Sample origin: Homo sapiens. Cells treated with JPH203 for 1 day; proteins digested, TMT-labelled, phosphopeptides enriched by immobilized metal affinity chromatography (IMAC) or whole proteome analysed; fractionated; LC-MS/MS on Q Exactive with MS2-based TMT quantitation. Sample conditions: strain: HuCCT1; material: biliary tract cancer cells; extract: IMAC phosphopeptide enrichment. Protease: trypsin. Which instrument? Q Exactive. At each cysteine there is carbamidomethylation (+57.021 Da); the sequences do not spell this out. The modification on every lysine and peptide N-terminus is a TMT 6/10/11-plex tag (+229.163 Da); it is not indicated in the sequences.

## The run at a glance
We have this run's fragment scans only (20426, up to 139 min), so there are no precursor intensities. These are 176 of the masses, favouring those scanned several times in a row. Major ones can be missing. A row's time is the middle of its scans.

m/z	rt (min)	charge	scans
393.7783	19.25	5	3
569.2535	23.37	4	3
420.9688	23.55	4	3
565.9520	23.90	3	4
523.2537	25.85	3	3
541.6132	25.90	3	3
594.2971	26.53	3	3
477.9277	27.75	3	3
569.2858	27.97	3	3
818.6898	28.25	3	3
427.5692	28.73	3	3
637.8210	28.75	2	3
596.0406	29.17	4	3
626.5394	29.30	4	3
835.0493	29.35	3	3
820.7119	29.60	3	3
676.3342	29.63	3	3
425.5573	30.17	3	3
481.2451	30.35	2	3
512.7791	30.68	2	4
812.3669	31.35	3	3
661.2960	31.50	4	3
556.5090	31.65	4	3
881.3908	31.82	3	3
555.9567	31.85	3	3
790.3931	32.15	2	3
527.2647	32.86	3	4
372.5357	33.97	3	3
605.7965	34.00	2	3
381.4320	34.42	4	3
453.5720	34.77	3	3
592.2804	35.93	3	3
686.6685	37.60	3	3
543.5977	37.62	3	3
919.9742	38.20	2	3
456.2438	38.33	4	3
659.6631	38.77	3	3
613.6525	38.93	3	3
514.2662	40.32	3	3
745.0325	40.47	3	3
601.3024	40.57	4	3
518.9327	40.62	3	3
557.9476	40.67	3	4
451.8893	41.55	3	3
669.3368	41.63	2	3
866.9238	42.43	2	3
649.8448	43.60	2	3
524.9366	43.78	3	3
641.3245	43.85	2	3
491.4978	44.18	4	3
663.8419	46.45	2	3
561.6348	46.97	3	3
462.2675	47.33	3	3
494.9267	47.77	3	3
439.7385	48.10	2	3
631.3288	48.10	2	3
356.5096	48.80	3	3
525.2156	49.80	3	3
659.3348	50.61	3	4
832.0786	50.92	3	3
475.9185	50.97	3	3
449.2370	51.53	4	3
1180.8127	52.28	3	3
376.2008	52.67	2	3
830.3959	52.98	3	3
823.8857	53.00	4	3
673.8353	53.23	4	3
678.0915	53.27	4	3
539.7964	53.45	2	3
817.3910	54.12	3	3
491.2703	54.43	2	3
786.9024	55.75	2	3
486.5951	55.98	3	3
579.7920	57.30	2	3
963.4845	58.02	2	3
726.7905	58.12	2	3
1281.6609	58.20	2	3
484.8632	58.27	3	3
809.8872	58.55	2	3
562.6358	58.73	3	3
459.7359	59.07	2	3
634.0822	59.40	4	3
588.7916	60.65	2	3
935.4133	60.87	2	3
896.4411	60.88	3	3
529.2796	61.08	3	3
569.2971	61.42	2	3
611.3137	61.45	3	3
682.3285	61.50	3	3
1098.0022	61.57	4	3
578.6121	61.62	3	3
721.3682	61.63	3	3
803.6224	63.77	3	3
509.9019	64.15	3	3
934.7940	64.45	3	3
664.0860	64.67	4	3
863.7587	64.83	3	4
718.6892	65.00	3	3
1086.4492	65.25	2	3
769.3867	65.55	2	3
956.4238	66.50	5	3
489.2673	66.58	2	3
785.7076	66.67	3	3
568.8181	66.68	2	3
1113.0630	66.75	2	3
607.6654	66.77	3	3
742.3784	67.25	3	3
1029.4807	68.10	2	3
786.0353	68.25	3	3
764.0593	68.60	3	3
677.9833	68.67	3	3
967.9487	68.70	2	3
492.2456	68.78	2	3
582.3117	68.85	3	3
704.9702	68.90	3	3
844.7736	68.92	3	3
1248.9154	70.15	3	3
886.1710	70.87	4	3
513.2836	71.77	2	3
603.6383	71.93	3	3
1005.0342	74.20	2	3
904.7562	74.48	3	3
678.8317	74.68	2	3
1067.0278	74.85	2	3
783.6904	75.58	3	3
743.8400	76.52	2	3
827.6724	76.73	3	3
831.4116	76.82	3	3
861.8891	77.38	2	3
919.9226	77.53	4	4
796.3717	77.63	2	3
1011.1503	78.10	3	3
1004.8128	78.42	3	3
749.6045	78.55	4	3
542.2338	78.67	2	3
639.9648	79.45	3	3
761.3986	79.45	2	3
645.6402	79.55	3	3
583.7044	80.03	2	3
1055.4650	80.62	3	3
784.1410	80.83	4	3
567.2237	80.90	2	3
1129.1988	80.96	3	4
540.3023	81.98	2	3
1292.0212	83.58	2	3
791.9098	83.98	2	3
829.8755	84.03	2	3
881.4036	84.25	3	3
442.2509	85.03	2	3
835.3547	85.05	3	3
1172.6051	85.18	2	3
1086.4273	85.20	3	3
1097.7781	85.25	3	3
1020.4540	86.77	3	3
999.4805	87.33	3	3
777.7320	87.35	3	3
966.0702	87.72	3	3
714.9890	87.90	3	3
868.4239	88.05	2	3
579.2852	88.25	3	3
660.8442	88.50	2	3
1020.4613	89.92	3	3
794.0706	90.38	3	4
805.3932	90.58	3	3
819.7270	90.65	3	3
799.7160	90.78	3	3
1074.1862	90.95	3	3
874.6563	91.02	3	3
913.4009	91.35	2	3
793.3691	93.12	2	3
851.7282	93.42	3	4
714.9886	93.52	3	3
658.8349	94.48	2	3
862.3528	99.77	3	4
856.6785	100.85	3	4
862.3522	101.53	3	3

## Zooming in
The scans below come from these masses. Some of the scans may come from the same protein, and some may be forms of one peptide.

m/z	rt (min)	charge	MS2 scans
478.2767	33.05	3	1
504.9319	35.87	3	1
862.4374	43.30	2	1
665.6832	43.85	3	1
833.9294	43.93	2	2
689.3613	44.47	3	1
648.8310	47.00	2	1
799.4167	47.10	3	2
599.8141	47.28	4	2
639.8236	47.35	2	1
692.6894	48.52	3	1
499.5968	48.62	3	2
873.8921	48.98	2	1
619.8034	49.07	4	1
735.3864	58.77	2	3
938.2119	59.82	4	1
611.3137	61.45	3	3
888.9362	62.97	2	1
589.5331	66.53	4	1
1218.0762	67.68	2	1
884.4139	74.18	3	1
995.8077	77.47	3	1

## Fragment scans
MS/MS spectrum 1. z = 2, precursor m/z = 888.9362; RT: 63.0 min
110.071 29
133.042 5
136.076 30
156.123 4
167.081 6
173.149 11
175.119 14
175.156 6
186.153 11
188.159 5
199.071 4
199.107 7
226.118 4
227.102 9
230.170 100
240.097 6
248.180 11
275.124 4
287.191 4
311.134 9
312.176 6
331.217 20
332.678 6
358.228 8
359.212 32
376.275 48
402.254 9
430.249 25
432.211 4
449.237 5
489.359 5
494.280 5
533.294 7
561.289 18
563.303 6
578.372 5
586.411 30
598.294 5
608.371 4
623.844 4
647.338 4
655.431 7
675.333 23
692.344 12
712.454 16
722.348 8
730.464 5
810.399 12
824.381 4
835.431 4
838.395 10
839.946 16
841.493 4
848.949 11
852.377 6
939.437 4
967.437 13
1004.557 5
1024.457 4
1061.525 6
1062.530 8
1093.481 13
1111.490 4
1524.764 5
Peak assignments:
  376.275 y1
  489.359 y2
  586.411 y3
  359.212 b1
  430.249 b2
  561.289 b3
  675.333 b4
  838.395 b5
  967.437 b6
  1024.457 b7
  655.431 y4-H3PO4
  712.454 y5-H3PO4
  841.493 y6-H3PO4
  1004.557 y7-H3PO4
  1093.481 b8-H3PO4
  331.217 a1
  402.254 a2
  533.294 a3
  647.338 a4
  810.399 a5
  939.437 a6
  839.946 precursor-H3PO4²⁺
  136.076 Imm-Y
  230.170 intact tag
Top candidate: EAMNYEGS(ph)PIK
Certainty: confident, 99%
Source protein: Nucleophosmin (NPM1, P06748)

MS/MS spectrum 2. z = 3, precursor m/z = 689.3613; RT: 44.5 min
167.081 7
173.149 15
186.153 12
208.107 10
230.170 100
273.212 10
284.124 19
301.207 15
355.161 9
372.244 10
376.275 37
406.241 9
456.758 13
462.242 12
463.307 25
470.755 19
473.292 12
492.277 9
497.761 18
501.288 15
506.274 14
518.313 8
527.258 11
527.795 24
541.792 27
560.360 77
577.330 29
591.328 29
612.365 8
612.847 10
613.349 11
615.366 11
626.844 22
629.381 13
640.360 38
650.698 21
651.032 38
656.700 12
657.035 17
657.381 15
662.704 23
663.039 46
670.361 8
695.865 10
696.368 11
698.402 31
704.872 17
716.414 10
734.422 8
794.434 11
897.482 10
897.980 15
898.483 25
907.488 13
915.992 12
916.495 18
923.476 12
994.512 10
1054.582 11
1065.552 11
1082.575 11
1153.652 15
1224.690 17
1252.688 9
Peak assignments:
  376.275 y1
  463.307 y2
  560.360 y3
  301.207 b1
  372.244 b2
  501.288 b3
  657.381 b4
  470.755 b7²⁺
  506.274 b8²⁺
  1082.575 b9
  541.792 b9²⁺
  591.328 b10²⁺
  1252.688 b11
  626.844 b11²⁺
  670.361 b12²⁺
  629.381 y4-H3PO4
  716.414 y5-H3PO4
  640.360 b4-NH3
  794.434 b6-NH3
  923.476 b7-NH3
  462.242 b7-NH3²⁺
  994.512 b8-NH3
  497.761 b8-NH3²⁺
  1065.552 b9-NH3
  704.872 b13-H3PO4²⁺
  273.212 a1
  473.292 a3
  1054.582 a9
  1224.690 a11
  656.700 precursor-H3PO4³⁺
  284.124 internal PGE
  355.161 internal PGEA
  230.170 intact tag
  657.035 precursor-H3PO4³⁺ 13C
Top candidate: AAERPGEAAVASS(ph)PSK
Certainty: confident, 98%
Source protein: Myristoylated alanine-rich C-kinase substrate (MARCKS, P29966)

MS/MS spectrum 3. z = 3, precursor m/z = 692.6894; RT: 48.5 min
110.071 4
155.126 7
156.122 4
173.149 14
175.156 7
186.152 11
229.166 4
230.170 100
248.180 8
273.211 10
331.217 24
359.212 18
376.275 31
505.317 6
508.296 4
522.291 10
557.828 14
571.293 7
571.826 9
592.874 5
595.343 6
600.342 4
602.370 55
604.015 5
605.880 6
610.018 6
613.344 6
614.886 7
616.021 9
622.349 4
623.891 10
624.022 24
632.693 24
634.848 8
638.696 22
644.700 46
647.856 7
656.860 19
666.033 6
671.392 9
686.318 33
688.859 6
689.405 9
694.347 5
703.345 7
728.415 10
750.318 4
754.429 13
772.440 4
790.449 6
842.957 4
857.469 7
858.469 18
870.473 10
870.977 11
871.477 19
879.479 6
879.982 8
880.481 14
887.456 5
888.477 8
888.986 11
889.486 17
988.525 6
Peak assignments:
  376.275 y1
  505.317 y2
  602.370 y3
  359.212 b1
  750.318 b4
  671.392 y4-H3PO4
  772.440 y5-H3PO4
  614.886 y7-H3PO4²⁺
  571.293 b3-CH4SO
  686.318 b4-CH4SO
  688.859 b8-H3PO4²⁺
  331.217 a1
  230.170 intact tag
Top candidate: EM(ox)EDKVTS(ph)PEK
Certainty: tentative, 55%
Close rivals: EM(ox)EDKVT(ph)SPEK, tentative, 40%
Source protein: cAMP-regulated phosphoprotein 19 (ARPP19, P56211)

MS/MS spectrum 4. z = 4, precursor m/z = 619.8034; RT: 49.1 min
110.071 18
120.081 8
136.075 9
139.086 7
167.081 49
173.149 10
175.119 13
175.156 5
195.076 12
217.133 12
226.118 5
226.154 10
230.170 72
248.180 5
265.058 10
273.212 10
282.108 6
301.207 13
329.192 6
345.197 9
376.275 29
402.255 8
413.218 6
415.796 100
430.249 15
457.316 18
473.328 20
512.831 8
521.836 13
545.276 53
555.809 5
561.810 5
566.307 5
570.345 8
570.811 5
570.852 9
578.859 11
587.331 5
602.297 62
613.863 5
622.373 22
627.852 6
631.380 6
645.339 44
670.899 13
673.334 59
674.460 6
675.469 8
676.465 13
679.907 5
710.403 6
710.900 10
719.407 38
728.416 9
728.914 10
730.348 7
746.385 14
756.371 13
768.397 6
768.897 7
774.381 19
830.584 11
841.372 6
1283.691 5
Peak assignments:
  376.275 y1
  830.584 y3
  415.796 y3²⁺
  301.207 b1
  430.249 b2
  545.276 b3
  602.297 b4
  673.334 b5
  774.381 b6
  457.316 y4-H3PO4²⁺
  521.836 y5-H3PO4²⁺
  578.859 y6-H3PO4²⁺
  622.373 y7-H3PO4²⁺
  670.899 y8-H3PO4²⁺
  756.371 b6-H2O
  273.212 a1
  402.255 a2
  645.339 a5
  746.385 a6
  265.058 internal PS(ph)
  230.170 intact tag
Top candidate: AEDGATPS(ph)PSNET(ph)PKK
Certainty: confident, 98%
Source protein: Myristoylated alanine-rich C-kinase substrate (MARCKS, P29966)

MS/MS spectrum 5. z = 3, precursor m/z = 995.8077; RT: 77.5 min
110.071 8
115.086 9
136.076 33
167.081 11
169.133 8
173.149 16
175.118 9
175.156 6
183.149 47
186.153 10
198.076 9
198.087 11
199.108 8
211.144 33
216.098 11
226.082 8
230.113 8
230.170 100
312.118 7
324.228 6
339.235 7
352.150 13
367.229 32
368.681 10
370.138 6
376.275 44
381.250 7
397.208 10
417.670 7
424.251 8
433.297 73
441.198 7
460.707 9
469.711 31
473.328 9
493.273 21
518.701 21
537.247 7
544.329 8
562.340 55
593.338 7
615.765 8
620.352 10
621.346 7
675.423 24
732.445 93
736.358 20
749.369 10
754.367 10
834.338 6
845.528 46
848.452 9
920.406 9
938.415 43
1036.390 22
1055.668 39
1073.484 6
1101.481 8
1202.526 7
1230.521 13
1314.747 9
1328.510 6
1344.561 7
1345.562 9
Peak assignments:
  376.275 y1
  433.297 y2
  562.340 y3
  675.423 y4
  732.445 y5
  845.528 y6
  1055.668 y8
  1314.747 y11
  367.229 b1
  424.251 b2
  834.338 b6
  417.670 b6²⁺
  1036.390 b8
  518.701 b8²⁺
  1328.510 b10
  544.329 y3-H2O
  493.273 b3-H3PO4
  736.358 b6-H3PO4
  368.681 b6-H3PO4²⁺
  938.415 b8-H3PO4
  469.711 b8-H3PO4²⁺
  1101.481 b9-H3PO4
  1230.521 b10-H3PO4
  615.765 b10-H3PO4²⁺
  1344.561 b11-H3PO4
  339.235 a1
  183.149 internal PL-CO
  198.087 internal NT-H2O
  211.144 internal PL
  216.098 internal NT
  230.113 internal TQ
  324.228 internal PLL
  381.250 internal PLLG
  110.071 Imm-H
  136.076 Imm-Y
  230.170 intact tag
  1345.562 b11-H3PO4 13C
Top candidate: HGS(ph)GADSDYENTQSGDPLLGLEGK
Certainty: fairly confident, 90%
Source protein: ARF GTPase-activating protein GIT1 (GIT1, Q9Y2X7)

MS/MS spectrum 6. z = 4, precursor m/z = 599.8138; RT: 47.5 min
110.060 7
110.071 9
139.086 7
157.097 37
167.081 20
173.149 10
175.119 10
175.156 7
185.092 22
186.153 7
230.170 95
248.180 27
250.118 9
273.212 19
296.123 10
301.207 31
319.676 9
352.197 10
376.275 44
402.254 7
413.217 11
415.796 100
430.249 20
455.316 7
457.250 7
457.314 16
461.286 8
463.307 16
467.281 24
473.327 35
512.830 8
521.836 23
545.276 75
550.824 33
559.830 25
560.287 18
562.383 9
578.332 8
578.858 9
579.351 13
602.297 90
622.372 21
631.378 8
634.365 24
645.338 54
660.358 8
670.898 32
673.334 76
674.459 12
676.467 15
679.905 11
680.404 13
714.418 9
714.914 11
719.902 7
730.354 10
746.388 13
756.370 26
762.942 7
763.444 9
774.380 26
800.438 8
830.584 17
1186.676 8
Relative to scan 4, the neutral mass is about 79.96 Da lighter. Shared peaks include that scan's b2, b3, b4, b5, b6, y1, y3 and y3²⁺.
Peak assignments:
  376.275 y1
  830.584 y3
  415.796 y3²⁺
  301.207 b1
  430.249 b2
  545.276 b3
  602.297 b4
  673.334 b5
  774.380 b6
  457.314 y4-H3PO4²⁺
  521.836 y5-H3PO4²⁺
  578.858 y6-H3PO4²⁺
  622.372 y7-H3PO4²⁺
  670.898 y8-H3PO4²⁺
  714.418 y9-H3PO4²⁺
  762.942 y10-H3PO4²⁺
  756.370 b6-H2O
  273.212 a1
  402.254 a2
  645.338 a5
  746.388 a6
  157.097 internal PS-CO
  167.081 internal PS-H2O
  185.092 internal PS
  455.316 internal PK
  230.170 intact tag
  714.914 y9-H3PO4²⁺ 13C
  763.444 y10-H3PO4²⁺ 13C
Top candidate: AEDGATPSPSNET(ph)PKK
Certainty: confident, 99%
Source protein: Myristoylated alanine-rich C-kinase substrate (MARCKS, P29966)

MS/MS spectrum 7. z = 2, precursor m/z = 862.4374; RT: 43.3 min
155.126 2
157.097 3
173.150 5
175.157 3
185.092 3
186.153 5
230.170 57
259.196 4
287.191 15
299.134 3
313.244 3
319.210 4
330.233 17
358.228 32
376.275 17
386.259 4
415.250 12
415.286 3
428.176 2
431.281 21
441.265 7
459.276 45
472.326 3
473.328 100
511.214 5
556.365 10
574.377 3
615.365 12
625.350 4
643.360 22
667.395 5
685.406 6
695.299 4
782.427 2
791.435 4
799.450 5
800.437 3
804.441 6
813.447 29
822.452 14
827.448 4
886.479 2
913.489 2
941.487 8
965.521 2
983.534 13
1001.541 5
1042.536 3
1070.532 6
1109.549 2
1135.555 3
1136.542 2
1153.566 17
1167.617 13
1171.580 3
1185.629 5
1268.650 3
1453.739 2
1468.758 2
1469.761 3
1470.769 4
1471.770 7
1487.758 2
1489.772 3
Peak assignments:
  376.275 y1
  473.328 y2
  287.191 b1
  358.228 b2
  459.276 b3
  643.360 b5
  827.448 b7
  941.487 b8
  1070.532 b9
  556.365 y3-H3PO4
  685.406 y4-H3PO4
  799.450 y5-H3PO4
  886.479 y6-H3PO4
  983.534 y7-H3PO4
  1167.617 y9-H3PO4
  441.265 b3-H2O
  625.350 b5-H2O
  1153.566 b10-H3PO4
  259.196 a1
  330.233 a2
  431.281 a3
  615.365 a5
  913.489 a8
  1042.536 a9
  813.447 precursor-H3PO4²⁺
  157.097 internal PS-CO
  185.092 internal PS
  299.134 internal PSN
  428.176 internal PSNE
  230.170 intact tag
Top candidate: GATPSPSNET(ph)PK
Certainty: confident, 99%
Source protein: Myristoylated alanine-rich C-kinase substrate (MARCKS, P29966)

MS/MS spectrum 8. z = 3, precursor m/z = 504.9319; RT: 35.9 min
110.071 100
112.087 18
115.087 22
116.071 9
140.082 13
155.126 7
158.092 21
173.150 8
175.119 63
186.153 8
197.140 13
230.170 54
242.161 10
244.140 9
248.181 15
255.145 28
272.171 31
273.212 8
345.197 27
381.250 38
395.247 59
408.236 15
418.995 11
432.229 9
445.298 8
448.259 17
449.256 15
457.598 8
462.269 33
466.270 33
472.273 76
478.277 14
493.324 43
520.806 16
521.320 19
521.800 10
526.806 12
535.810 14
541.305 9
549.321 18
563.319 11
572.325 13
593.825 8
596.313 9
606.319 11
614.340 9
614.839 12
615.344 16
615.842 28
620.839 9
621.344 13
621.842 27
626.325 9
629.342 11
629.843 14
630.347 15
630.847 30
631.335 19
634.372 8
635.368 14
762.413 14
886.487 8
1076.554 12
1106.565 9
Peak assignments:
  175.119 y1
  272.171 y2
  345.197 b1
  432.229 b2
  395.247 b3²⁺
  158.092 y1-NH3
  255.145 y2-NH3
  626.325 y6-H3PO4
  535.810 y8-H3PO4²⁺
  521.800 b6-H3PO4²⁺
  572.325 b7-H3PO4²⁺
  472.273 precursor-H3PO4³⁺
  112.087 Imm-R-NH3
  230.170 intact tag
Top candidate: DSKPS(ph)STPR
Certainty: tentative, 50%
Close rivals: DSKPSS(ph)TPR, doubtful, 25%; DSKPSST(ph)PR, doubtful, 20%
Source protein: Nucleophosmin (NPM1, P06748)

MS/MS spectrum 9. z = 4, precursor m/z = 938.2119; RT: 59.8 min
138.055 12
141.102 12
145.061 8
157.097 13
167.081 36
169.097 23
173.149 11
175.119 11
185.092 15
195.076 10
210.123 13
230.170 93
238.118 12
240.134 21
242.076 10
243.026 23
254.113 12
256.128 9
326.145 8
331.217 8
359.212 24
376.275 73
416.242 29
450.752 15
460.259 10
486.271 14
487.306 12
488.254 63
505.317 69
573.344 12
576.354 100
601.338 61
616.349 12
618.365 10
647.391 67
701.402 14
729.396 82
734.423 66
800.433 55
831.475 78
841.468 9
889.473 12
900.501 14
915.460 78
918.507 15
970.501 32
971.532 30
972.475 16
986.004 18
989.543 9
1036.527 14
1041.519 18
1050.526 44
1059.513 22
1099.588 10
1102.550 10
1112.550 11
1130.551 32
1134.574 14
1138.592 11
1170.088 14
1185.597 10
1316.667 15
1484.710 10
Peak assignments:
  376.275 y1
  505.317 y2
  576.354 y3
  647.391 y4
  734.423 y5
  831.475 y6
  416.242 y6²⁺
  359.212 b1
  488.254 b2
  601.338 b3
  729.396 b4
  800.433 b5
  487.306 y2-H2O
  900.501 y7-H3PO4
  450.752 y7-H3PO4²⁺
  971.532 y8-H3PO4
  486.271 y8-H3PO4²⁺
  1099.588 y10-H3PO4
  1112.550 b9-NH3
  331.217 a1
  460.259 a2
  573.344 a3
  701.402 a4
  141.102 internal AP-CO
  145.061 internal GS
  157.097 internal PS-CO
  167.081 internal PS-H2O
  169.097 internal AP
  185.092 internal PS
  238.118 internal SAP-H2O
  240.134 internal APA
  256.128 internal SAP
  616.349 internal KEE
  230.170 intact tag
Top candidate: EELQANGSAPAADKEEPAAAGSGAAS(ph)PSAAEK
Certainty: leaning, 75%
Close rivals: EELQANGS(ph)APAADKEEPAAAGSGAASPSAAEK, doubtful, 15%
Source protein: Myristoylated alanine-rich C-kinase substrate (MARCKS, P29966)

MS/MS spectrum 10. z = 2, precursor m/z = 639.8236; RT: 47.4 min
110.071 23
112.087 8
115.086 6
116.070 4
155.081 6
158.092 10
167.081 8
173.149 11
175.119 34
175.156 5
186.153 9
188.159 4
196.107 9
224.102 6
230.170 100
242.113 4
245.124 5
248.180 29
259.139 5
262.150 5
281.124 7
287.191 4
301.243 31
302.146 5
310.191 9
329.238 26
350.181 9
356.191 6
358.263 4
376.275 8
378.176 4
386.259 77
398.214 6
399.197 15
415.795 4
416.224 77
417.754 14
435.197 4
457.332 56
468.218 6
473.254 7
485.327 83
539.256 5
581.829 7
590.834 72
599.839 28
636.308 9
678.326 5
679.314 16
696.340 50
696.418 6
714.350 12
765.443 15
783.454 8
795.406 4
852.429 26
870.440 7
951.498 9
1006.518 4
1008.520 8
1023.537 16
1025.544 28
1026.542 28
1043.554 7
Peak assignments:
  175.119 y1
  262.150 y2
  416.224 y4
  329.238 b1
  386.259 b2
  485.327 b3
  696.418 b6
  158.092 y1-NH3
  245.124 y2-NH3
  302.146 y3-NH3
  398.214 y4-H2O
  399.197 y4-NH3
  696.340 y8-H3PO4
  795.406 y9-H3PO4
  852.429 y10-H3PO4
  765.443 b7-H3PO4
  301.243 a1
  358.263 a2
  457.332 a3
  590.834 precursor-H3PO4²⁺
  155.081 internal PG
  224.102 internal PGS-H2O
  242.113 internal PGS
  112.087 Imm-R-NH3
  230.170 intact tag
Top candidate: VGVPGGS(ph)PGSR
Certainty: confident, 99%
Source protein: Protein unc-13 homolog D (UNC13D, Q70J99)

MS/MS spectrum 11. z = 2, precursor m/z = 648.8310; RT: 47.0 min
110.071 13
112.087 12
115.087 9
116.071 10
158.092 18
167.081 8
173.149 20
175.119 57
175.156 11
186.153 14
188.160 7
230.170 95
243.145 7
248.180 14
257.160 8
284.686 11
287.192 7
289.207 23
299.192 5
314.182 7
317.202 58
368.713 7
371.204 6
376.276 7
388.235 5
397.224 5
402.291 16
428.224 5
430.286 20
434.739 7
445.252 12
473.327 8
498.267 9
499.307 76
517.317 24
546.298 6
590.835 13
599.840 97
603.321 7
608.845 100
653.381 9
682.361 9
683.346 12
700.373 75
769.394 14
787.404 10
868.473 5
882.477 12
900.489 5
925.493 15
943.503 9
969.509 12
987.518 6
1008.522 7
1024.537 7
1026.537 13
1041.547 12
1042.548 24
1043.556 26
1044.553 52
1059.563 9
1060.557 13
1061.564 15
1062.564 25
Peak assignments:
  175.119 y1
  445.252 y5
  546.298 y6
  603.321 y7
  700.373 y8
  317.202 b1
  430.286 b2
  158.092 y1-NH3
  257.160 y2-NH3
  314.182 y3-NH3
  371.204 y4-NH3
  428.224 y5-NH3
  682.361 y8-H2O
  683.346 y8-NH3
  769.394 y9-H3PO4
  882.477 y10-H3PO4
  499.307 b3-H3PO4
  653.381 b5-H3PO4
  868.473 b8-H3PO4
  925.493 b9-H3PO4
  289.207 a1
  402.291 a2
  599.840 precursor-H3PO4²⁺
  112.087 Imm-R-NH3
  230.170 intact tag
Top candidate: SLS(ph)PGTGGGVR
Certainty: confident, 99%
Source protein: PHD finger protein 1 (PHF1, O43189)

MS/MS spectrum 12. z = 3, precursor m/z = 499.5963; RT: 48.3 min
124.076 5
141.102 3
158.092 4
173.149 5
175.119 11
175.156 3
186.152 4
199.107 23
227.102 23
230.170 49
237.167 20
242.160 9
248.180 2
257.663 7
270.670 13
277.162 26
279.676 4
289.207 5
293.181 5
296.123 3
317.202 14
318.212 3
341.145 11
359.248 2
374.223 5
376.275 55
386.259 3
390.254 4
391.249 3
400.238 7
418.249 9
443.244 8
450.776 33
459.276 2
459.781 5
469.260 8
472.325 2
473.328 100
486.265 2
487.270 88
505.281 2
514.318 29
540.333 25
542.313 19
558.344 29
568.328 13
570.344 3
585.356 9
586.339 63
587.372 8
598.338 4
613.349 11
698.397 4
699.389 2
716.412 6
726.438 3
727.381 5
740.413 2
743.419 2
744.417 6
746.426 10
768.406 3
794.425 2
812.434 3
Peak assignments:
  376.275 y1
  473.328 y2
  237.167 y2²⁺
  587.372 y3
  716.412 y4
  317.202 b1
  418.249 b2
  359.248 y1-NH3
  570.344 y3-NH3
  698.397 y4-H2O
  699.389 y4-NH3
  400.238 b2-H2O
  487.270 b3-H3PO4
  586.339 b4-H3PO4
  812.434 b6-H3PO4
  289.207 a1
  390.254 a2
  199.107 internal PE-CO
  227.102 internal PE
  341.145 internal PEN
  230.170 intact tag
Top candidate: STS(ph)VPENPK
Certainty: confident, 98%
Source protein: Glucocorticoid receptor (NR3C1, P04150)

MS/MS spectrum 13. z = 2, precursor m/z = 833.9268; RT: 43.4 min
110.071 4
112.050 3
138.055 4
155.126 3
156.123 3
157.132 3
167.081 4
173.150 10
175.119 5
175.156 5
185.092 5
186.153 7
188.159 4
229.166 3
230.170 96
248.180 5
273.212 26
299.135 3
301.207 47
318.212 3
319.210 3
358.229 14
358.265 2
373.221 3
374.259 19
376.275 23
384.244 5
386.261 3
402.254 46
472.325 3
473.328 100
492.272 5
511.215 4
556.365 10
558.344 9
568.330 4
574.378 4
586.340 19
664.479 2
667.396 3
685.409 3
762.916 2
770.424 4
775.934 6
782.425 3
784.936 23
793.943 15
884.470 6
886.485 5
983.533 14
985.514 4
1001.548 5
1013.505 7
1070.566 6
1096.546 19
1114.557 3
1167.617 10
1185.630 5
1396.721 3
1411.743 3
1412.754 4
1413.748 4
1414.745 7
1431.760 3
Against scan 7, this peptide measures about 57.02 Da lighter. Shared peaks include scan 7's y1 and y2. Shifted by that mass: scan 7's b2 to 301.207 (b1 here), b3 to 402.254 (b2 here), b5 to 586.340 (b4 here), b7 to 770.424 (b6 here), b8 to 884.470 (b7 here).
Peak assignments:
  376.275 y1
  473.328 y2
  301.207 b1
  402.254 b2
  586.340 b4
  770.424 b6
  884.470 b7
  1013.505 b8
  358.265 y1-H2O
  556.365 y3-H3PO4
  685.409 y4-H3PO4
  886.485 y6-H3PO4
  983.533 y7-H3PO4
  492.272 y7-H3PO4²⁺
  1070.566 y8-H3PO4
  1167.617 y9-H3PO4
  384.244 b2-H2O
  568.330 b4-H2O
  1096.546 b9-H3PO4
  273.212 a1
  374.259 a2
  558.344 a4
  985.514 a8
  784.936 precursor-H3PO4²⁺
  167.081 internal PS-H2O
  185.092 internal PS
  299.135 internal PSN
  230.170 intact tag
Top candidate: ATPSPSNET(ph)PK
Certainty: confident, 99%
Source protein: Myristoylated alanine-rich C-kinase substrate (MARCKS, P29966)

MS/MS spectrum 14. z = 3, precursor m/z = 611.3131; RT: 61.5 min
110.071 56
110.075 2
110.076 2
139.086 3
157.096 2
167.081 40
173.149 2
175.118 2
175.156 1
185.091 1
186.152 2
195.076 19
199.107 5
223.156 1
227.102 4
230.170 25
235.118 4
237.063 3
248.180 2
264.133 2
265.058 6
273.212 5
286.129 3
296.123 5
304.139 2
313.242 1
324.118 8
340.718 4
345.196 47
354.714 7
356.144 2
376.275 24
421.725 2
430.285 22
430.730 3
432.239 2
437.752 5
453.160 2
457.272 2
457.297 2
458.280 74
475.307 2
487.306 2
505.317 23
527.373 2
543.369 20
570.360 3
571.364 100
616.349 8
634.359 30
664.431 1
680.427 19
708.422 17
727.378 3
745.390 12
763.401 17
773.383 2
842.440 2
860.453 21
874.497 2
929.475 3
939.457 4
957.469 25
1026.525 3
Peak assignments:
  376.275 y1
  505.317 y2
  634.359 y3
  763.401 y4
  860.453 y5
  430.730 y5²⁺
  345.196 b1
  458.280 b2
  571.364 b3
  708.422 b4
  354.714 b4²⁺
  487.306 y2-H2O
  616.349 y3-H2O
  745.390 y4-H2O
  842.440 y5-H2O
  421.725 y5-H2O²⁺
  929.475 y6-H3PO4
  1026.525 y7-H3PO4
  874.497 b6-H3PO4
  437.752 b6-H3PO4²⁺
  430.285 a2
  543.369 a3
  680.427 a4
  199.107 internal PE-CO
  227.102 internal PE
  235.118 internal HP
  237.063 internal PS(ph)-CO
  265.058 internal PS(ph)
  356.144 internal PEE
  110.071 Imm-H
  230.170 intact tag
Top candidate: DLLHPS(ph)PEEEK
Certainty: confident, 99%
Source protein: Small ribosomal subunit protein eS27 (RPS27, P42677)

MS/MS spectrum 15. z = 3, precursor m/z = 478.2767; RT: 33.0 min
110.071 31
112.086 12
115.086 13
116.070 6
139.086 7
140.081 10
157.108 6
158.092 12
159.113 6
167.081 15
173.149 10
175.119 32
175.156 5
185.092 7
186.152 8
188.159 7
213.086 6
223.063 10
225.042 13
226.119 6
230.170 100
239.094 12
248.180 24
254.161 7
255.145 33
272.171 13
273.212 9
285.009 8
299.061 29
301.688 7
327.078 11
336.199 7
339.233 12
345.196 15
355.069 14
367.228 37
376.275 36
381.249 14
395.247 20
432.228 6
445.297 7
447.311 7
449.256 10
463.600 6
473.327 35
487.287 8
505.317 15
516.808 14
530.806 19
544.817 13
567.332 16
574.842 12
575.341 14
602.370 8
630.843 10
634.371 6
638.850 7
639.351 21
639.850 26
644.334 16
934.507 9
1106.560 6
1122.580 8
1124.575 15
Peak assignments:
  175.119 y1
  272.171 y2
  644.334 y6
  544.817 y8²⁺
  345.196 b1
  432.228 b2
  395.247 b3²⁺
  487.287 b5²⁺
  530.806 b6²⁺
  157.108 y1-H2O
  158.092 y1-NH3
  254.161 y2-H2O
  255.145 y2-NH3
  112.086 Imm-R-NH3
  230.170 intact tag
Top candidate: DSKPSSTPR
Certainty: confident, 99%
Source protein: Nucleophosmin (NPM1, P06748)

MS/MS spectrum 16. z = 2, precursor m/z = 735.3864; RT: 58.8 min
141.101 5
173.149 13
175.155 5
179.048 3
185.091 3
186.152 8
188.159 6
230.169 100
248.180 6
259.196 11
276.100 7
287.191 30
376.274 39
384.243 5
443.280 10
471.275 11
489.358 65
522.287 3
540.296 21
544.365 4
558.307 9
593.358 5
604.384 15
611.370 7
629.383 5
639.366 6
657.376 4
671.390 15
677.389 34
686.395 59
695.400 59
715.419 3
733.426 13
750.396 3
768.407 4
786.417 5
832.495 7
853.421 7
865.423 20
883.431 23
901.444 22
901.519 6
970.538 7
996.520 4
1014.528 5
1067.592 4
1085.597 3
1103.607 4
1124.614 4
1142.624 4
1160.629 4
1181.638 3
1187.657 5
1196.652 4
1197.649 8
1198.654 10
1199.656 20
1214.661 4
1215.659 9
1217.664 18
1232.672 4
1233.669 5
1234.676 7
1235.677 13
Peak assignments:
  376.274 y1
  489.358 y2
  604.384 y3
  733.426 y4
  832.495 y5
  287.191 b1
  384.243 b2
  471.275 b3
  715.419 y4-H2O
  901.519 y6-H3PO4
  1085.597 y8-H3PO4
  540.296 b4-H3PO4
  639.366 b5-H3PO4
  768.407 b6-H3PO4
  883.431 b7-H3PO4
  996.520 b8-H3PO4
  259.196 a1
  443.280 a3
  686.395 precursor-H3PO4²⁺
  185.091 internal PS
  230.169 intact tag
Top candidate: GPSS(ph)VEDIK
Certainty: confident, 99%
Source protein: Nucleophosmin (NPM1, P06748)

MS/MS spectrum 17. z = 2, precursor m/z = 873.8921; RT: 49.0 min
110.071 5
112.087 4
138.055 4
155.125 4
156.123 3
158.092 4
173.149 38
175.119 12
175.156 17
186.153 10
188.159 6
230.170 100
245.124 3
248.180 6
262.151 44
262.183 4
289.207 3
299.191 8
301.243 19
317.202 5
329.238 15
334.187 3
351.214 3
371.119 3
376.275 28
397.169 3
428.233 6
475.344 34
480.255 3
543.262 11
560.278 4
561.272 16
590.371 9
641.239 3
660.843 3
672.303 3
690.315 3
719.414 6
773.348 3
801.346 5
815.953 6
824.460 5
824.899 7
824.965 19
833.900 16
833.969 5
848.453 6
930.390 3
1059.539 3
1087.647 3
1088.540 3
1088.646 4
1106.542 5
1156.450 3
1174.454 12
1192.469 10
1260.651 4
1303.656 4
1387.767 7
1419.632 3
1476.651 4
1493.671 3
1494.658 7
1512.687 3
Peak assignments:
  376.275 y1
  475.344 y2
  590.371 y3
  719.414 y4
  848.453 y5
  1106.542 y7
  397.169 b1
  641.239 b3
  1088.540 y7-H2O
  428.233 b2-H3PO4
  543.262 b3-H3PO4
  672.303 b4-H3PO4
  801.346 b5-H3PO4
  930.390 b6-H3PO4
  1174.454 b8-H3PO4
  824.899 precursor-H3PO4²⁺
  230.170 intact tag
Top candidate: S(ph)EDEEEEDVK
Certainty: confident, 99%
Source protein: Nucleophosmin (NPM1, P06748)

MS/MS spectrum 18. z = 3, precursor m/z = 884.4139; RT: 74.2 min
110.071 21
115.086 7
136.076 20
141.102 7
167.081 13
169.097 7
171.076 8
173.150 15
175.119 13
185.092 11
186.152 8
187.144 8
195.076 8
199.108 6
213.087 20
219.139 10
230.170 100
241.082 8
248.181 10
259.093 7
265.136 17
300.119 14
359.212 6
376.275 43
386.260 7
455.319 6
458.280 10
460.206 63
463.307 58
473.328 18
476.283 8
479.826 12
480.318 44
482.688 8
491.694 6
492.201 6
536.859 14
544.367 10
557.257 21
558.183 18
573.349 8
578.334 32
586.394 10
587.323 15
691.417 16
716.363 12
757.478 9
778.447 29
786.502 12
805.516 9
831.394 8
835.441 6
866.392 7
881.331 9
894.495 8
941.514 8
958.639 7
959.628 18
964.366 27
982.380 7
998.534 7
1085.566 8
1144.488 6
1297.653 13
Peak assignments:
  376.275 y1
  463.307 y2
  578.334 y3
  691.417 y4
  778.447 y5
  941.514 y6
  998.534 y7
  1085.566 y8
  1297.653 y10
  300.119 internal PDS
  136.076 Imm-Y
  230.170 intact tag
Top candidate: CSPPET(ph)LASTPDSGYSIDSK selected as M+1
Certainty: leaning, 70%
Close rivals: CS(ph)PPETLASTPDSGYSIDSK selected as M+1, doubtful, 10%; CSPPETLAST(ph)PDSGYSIDSK selected as M+1, doubtful, 10%; CSPPETLAS(ph)TPDSGYSIDSK selected as M+1, doubtful, 5%
Source protein: Protein furry homolog-like (FRYL, O94915)

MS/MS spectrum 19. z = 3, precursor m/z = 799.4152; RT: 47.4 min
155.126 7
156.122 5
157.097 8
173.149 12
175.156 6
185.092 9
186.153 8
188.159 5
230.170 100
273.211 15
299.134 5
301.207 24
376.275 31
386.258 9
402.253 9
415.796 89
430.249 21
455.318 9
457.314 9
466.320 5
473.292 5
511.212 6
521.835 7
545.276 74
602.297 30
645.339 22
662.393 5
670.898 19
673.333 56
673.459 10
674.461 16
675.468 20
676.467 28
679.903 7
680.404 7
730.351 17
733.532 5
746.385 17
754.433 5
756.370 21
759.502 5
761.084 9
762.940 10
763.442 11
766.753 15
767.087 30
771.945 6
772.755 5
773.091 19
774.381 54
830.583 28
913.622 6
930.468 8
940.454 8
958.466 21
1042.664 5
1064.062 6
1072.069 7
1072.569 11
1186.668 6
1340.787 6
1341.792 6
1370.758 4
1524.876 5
Same neutral mass as scan 6, in a different charge state and at about the same time. The peaks in common include that scan's b2, b3, b4, b5, b6, y1, y3 and y3²⁺.
Peak assignments:
  376.275 y1
  733.532 y2
  830.583 y3
  415.796 y3²⁺
  301.207 b1
  430.249 b2
  545.276 b3
  602.297 b4
  673.333 b5
  774.381 b6
  958.466 b8
  913.622 y4-H3PO4
  457.314 y4-H3PO4²⁺
  1042.664 y5-H3PO4
  521.835 y5-H3PO4²⁺
  1340.787 y8-H3PO4
  670.898 y8-H3PO4²⁺
  1524.876 y10-H3PO4
  762.940 y10-H3PO4²⁺
  756.370 b6-H2O
  940.454 b8-H2O
  273.211 a1
  402.253 a2
  645.339 a5
  746.385 a6
  930.468 a8
  766.753 precursor-H3PO4³⁺
  157.097 internal PS-CO
  185.092 internal PS
  299.134 internal PSN
  455.318 internal PK
  230.170 intact tag
  763.442 y10-H3PO4²⁺ 13C
  767.087 precursor-H3PO4³⁺ 13C
  1341.792 y8-H3PO4 13C
Top candidate: AEDGATPSPSNET(ph)PKK
Certainty: confident, 98%
Source protein: Myristoylated alanine-rich C-kinase substrate (MARCKS, P29966)

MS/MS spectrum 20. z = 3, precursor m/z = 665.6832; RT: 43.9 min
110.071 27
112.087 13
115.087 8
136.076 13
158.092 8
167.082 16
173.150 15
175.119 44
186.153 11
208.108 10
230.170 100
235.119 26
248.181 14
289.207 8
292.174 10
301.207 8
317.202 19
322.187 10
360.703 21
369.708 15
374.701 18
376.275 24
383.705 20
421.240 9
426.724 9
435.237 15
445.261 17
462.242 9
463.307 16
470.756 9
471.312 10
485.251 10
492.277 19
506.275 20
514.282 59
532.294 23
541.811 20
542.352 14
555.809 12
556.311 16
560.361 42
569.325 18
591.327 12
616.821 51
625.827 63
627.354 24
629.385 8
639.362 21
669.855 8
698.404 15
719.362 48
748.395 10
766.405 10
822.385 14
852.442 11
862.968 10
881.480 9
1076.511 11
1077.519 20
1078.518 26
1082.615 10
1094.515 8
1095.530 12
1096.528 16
Relative to scan 2, this peptide measures about 71.03 Da lighter. The peaks in common include scan 2's b1, y1, y2 and y3. Moved by the same mass, divided by the ion's charge: that scan's b7²⁺ to 435.237 (b6²⁺ here), b8²⁺ to 470.756 (b7²⁺ here), b9²⁺ to 506.275 (b8²⁺ here), b10²⁺ to 555.809 (b9²⁺ here), b11²⁺ to 591.327 (b10²⁺ here).
Peak assignments:
  376.275 y1
  463.307 y2
  560.361 y3
  301.207 b1
  435.237 b6²⁺
  470.756 b7²⁺
  506.275 b8²⁺
  555.809 b9²⁺
  591.327 b10²⁺
  542.352 y3-H2O
  629.385 y4-H3PO4
  569.325 b3-NH3
  852.442 b6-NH3
  426.724 b6-NH3²⁺
  462.242 b7-NH3²⁺
  112.087 Imm-R-NH3
  230.170 intact tag
  556.311 b9²⁺ 13C
Top candidate: AERPGEAAVASS(ph)PSK
Certainty: leaning, 65%
Close rivals: AERPGEAAVAS(ph)SPSK, doubtful, 35%
Source protein: Myristoylated alanine-rich C-kinase substrate (MARCKS, P29966)

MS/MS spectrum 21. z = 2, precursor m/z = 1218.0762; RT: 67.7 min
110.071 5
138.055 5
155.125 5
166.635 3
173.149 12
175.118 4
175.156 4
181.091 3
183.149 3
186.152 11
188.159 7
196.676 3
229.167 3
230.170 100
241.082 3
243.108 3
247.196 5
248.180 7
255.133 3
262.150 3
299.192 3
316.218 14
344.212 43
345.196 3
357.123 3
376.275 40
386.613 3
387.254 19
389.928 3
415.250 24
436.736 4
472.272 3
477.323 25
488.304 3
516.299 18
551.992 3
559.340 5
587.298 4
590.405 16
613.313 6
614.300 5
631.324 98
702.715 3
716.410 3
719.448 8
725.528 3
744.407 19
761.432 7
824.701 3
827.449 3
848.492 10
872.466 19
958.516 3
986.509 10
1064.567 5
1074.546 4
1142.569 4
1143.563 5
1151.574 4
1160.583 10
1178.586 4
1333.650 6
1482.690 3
Peak assignments:
  376.275 y1
  477.323 y2
  590.405 y3
  719.448 y4
  848.492 y5
  1064.567 y7
  344.212 b1
  415.250 b2
  516.299 b3
  631.324 b4
  744.407 b5
  872.466 b6
  986.509 b7
  1178.586 y8-NH3
  613.313 b4-H2O
  614.300 b4-NH3
  1142.569 b9-H3PO4
  316.218 a1
  387.254 a2
  488.304 a3
  716.410 a5
  958.516 a7
  243.108 internal QN
  230.170 intact tag
  1143.563 b9-H3PO4 13C
Top candidate: NATDLQNS(ph)SMSEEELTK
Certainty: tentative, 45%
Close rivals: NATDLQNSS(ph)MSEEELTK, tentative, 45%; NATDLQNSSMS(ph)EEELTK, doubtful, 5%
Source protein: Peroxisomal biogenesis factor 19 (PEX19, P40855)

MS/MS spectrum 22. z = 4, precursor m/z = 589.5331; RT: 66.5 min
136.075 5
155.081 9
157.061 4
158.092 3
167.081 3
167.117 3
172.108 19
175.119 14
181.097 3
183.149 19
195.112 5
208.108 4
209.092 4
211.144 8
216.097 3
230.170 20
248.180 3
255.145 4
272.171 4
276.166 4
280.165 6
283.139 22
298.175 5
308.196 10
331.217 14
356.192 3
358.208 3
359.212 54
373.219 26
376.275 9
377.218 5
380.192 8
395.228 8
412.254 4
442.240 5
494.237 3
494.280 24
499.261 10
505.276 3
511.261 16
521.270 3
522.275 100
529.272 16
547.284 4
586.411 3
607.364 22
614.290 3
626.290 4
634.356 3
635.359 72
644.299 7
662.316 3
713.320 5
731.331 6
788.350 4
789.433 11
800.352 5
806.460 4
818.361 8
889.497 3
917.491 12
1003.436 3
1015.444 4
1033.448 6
Peak assignments:
  175.119 y1
  276.166 y2
  373.219 y3
  359.212 b1
  522.275 b2
  635.359 b3
  789.433 b5
  917.491 b6
  158.092 y1-NH3
  356.192 y3-NH3
  442.240 y4-H3PO4
  529.272 y5-H3PO4
  644.299 y6-H3PO4
  731.331 y7-H3PO4
  818.361 y8-H3PO4
  1033.448 y10-H3PO4
  331.217 a1
  494.280 a2
  607.364 a3
  889.497 a6
  155.081 internal PG
  167.117 internal PP-CO
  183.149 internal IP-CO
  195.112 internal PP
  211.144 internal IP
  216.097 internal SQ
  280.165 internal PLS-H2O
  283.139 internal PGQ
  298.175 internal PLS
  308.196 internal PPL
  380.192 internal PGQP
  395.228 internal PPLS
  136.075 Imm-Y
  230.170 intact tag
Top candidate: EYIPGQPPLSQSSDSS(ph)PTR
Certainty: leaning, 80%
Close rivals: EYIPGQPPLSQSS(ph)DSSPTR, doubtful, 10%
Source protein: Bifunctional glutamate/proline--tRNA ligase (EPRS1, P07814)

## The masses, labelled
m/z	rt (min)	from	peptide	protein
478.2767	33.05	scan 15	DSKPSSTPR	NPM1
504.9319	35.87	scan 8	DSKPS(ph)STPR (site uncertain)	NPM1
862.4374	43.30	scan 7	GATPSPSNET(ph)PK	MARCKS
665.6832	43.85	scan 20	AERPGEAAVASS(ph)PSK (site uncertain)	MARCKS
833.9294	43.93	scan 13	ATPSPSNET(ph)PK	MARCKS
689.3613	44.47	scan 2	AAERPGEAAVASS(ph)PSK	MARCKS
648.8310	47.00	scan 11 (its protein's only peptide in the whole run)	SLS(ph)PGTGGGVR	PHF1 (rests on one peptide)
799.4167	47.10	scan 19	AEDGATPSPSNET(ph)PKK	MARCKS
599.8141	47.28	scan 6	AEDGATPSPSNET(ph)PKK	MARCKS
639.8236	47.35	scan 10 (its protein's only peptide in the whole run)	VGVPGGS(ph)PGSR	UNC13D (rests on one peptide)
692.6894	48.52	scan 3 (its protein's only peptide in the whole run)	EM(ox)EDKVTS(ph)PEK (site uncertain)	ARPP19 (rests on one peptide)
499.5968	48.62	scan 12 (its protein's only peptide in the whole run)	STS(ph)VPENPK	NR3C1 (rests on one peptide)
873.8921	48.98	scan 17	S(ph)EDEEEEDVK	NPM1
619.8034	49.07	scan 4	AEDGATPS(ph)PSNET(ph)PKK	MARCKS
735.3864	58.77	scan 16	GPSS(ph)VEDIK	NPM1
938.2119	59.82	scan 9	EELQANGSAPAADKEEPAAAGSGAAS(ph)PSAAEK (site uncertain)	MARCKS
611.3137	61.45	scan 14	DLLHPS(ph)PEEEK	RPS27
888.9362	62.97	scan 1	EAMNYEGS(ph)PIK	NPM1
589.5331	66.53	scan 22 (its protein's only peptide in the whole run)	EYIPGQPPLSQSSDSS(ph)PTR (site uncertain)	EPRS1 (rests on one peptide)
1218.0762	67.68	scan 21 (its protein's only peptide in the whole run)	NATDLQNS(ph)SMSEEELTK (site uncertain)	PEX19 (rests on one peptide)
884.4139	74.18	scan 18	CSPPET(ph)LASTPDSGYSIDSK selected as M+1 (site uncertain)	FRYL
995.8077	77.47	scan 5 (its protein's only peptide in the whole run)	HGS(ph)GADSDYENTQSGDPLLGLEGK	GIT1 (rests on one peptide)

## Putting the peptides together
- Scans 1, 8, 15, 16 and 17: 4 peptides of Nucleophosmin (NPM1, P06748). These scans cover residues 63-73, 125-134, 213-221 and 240-248 of its 294 residues.
- Scans 2, 4, 6, 7, 9, 13, 19 and 20: 6 peptides of Myristoylated alanine-rich C-kinase substrate (MARCKS, P29966). These scans cover residues 15-30, 56-87 and 138-153 of its 332 residues.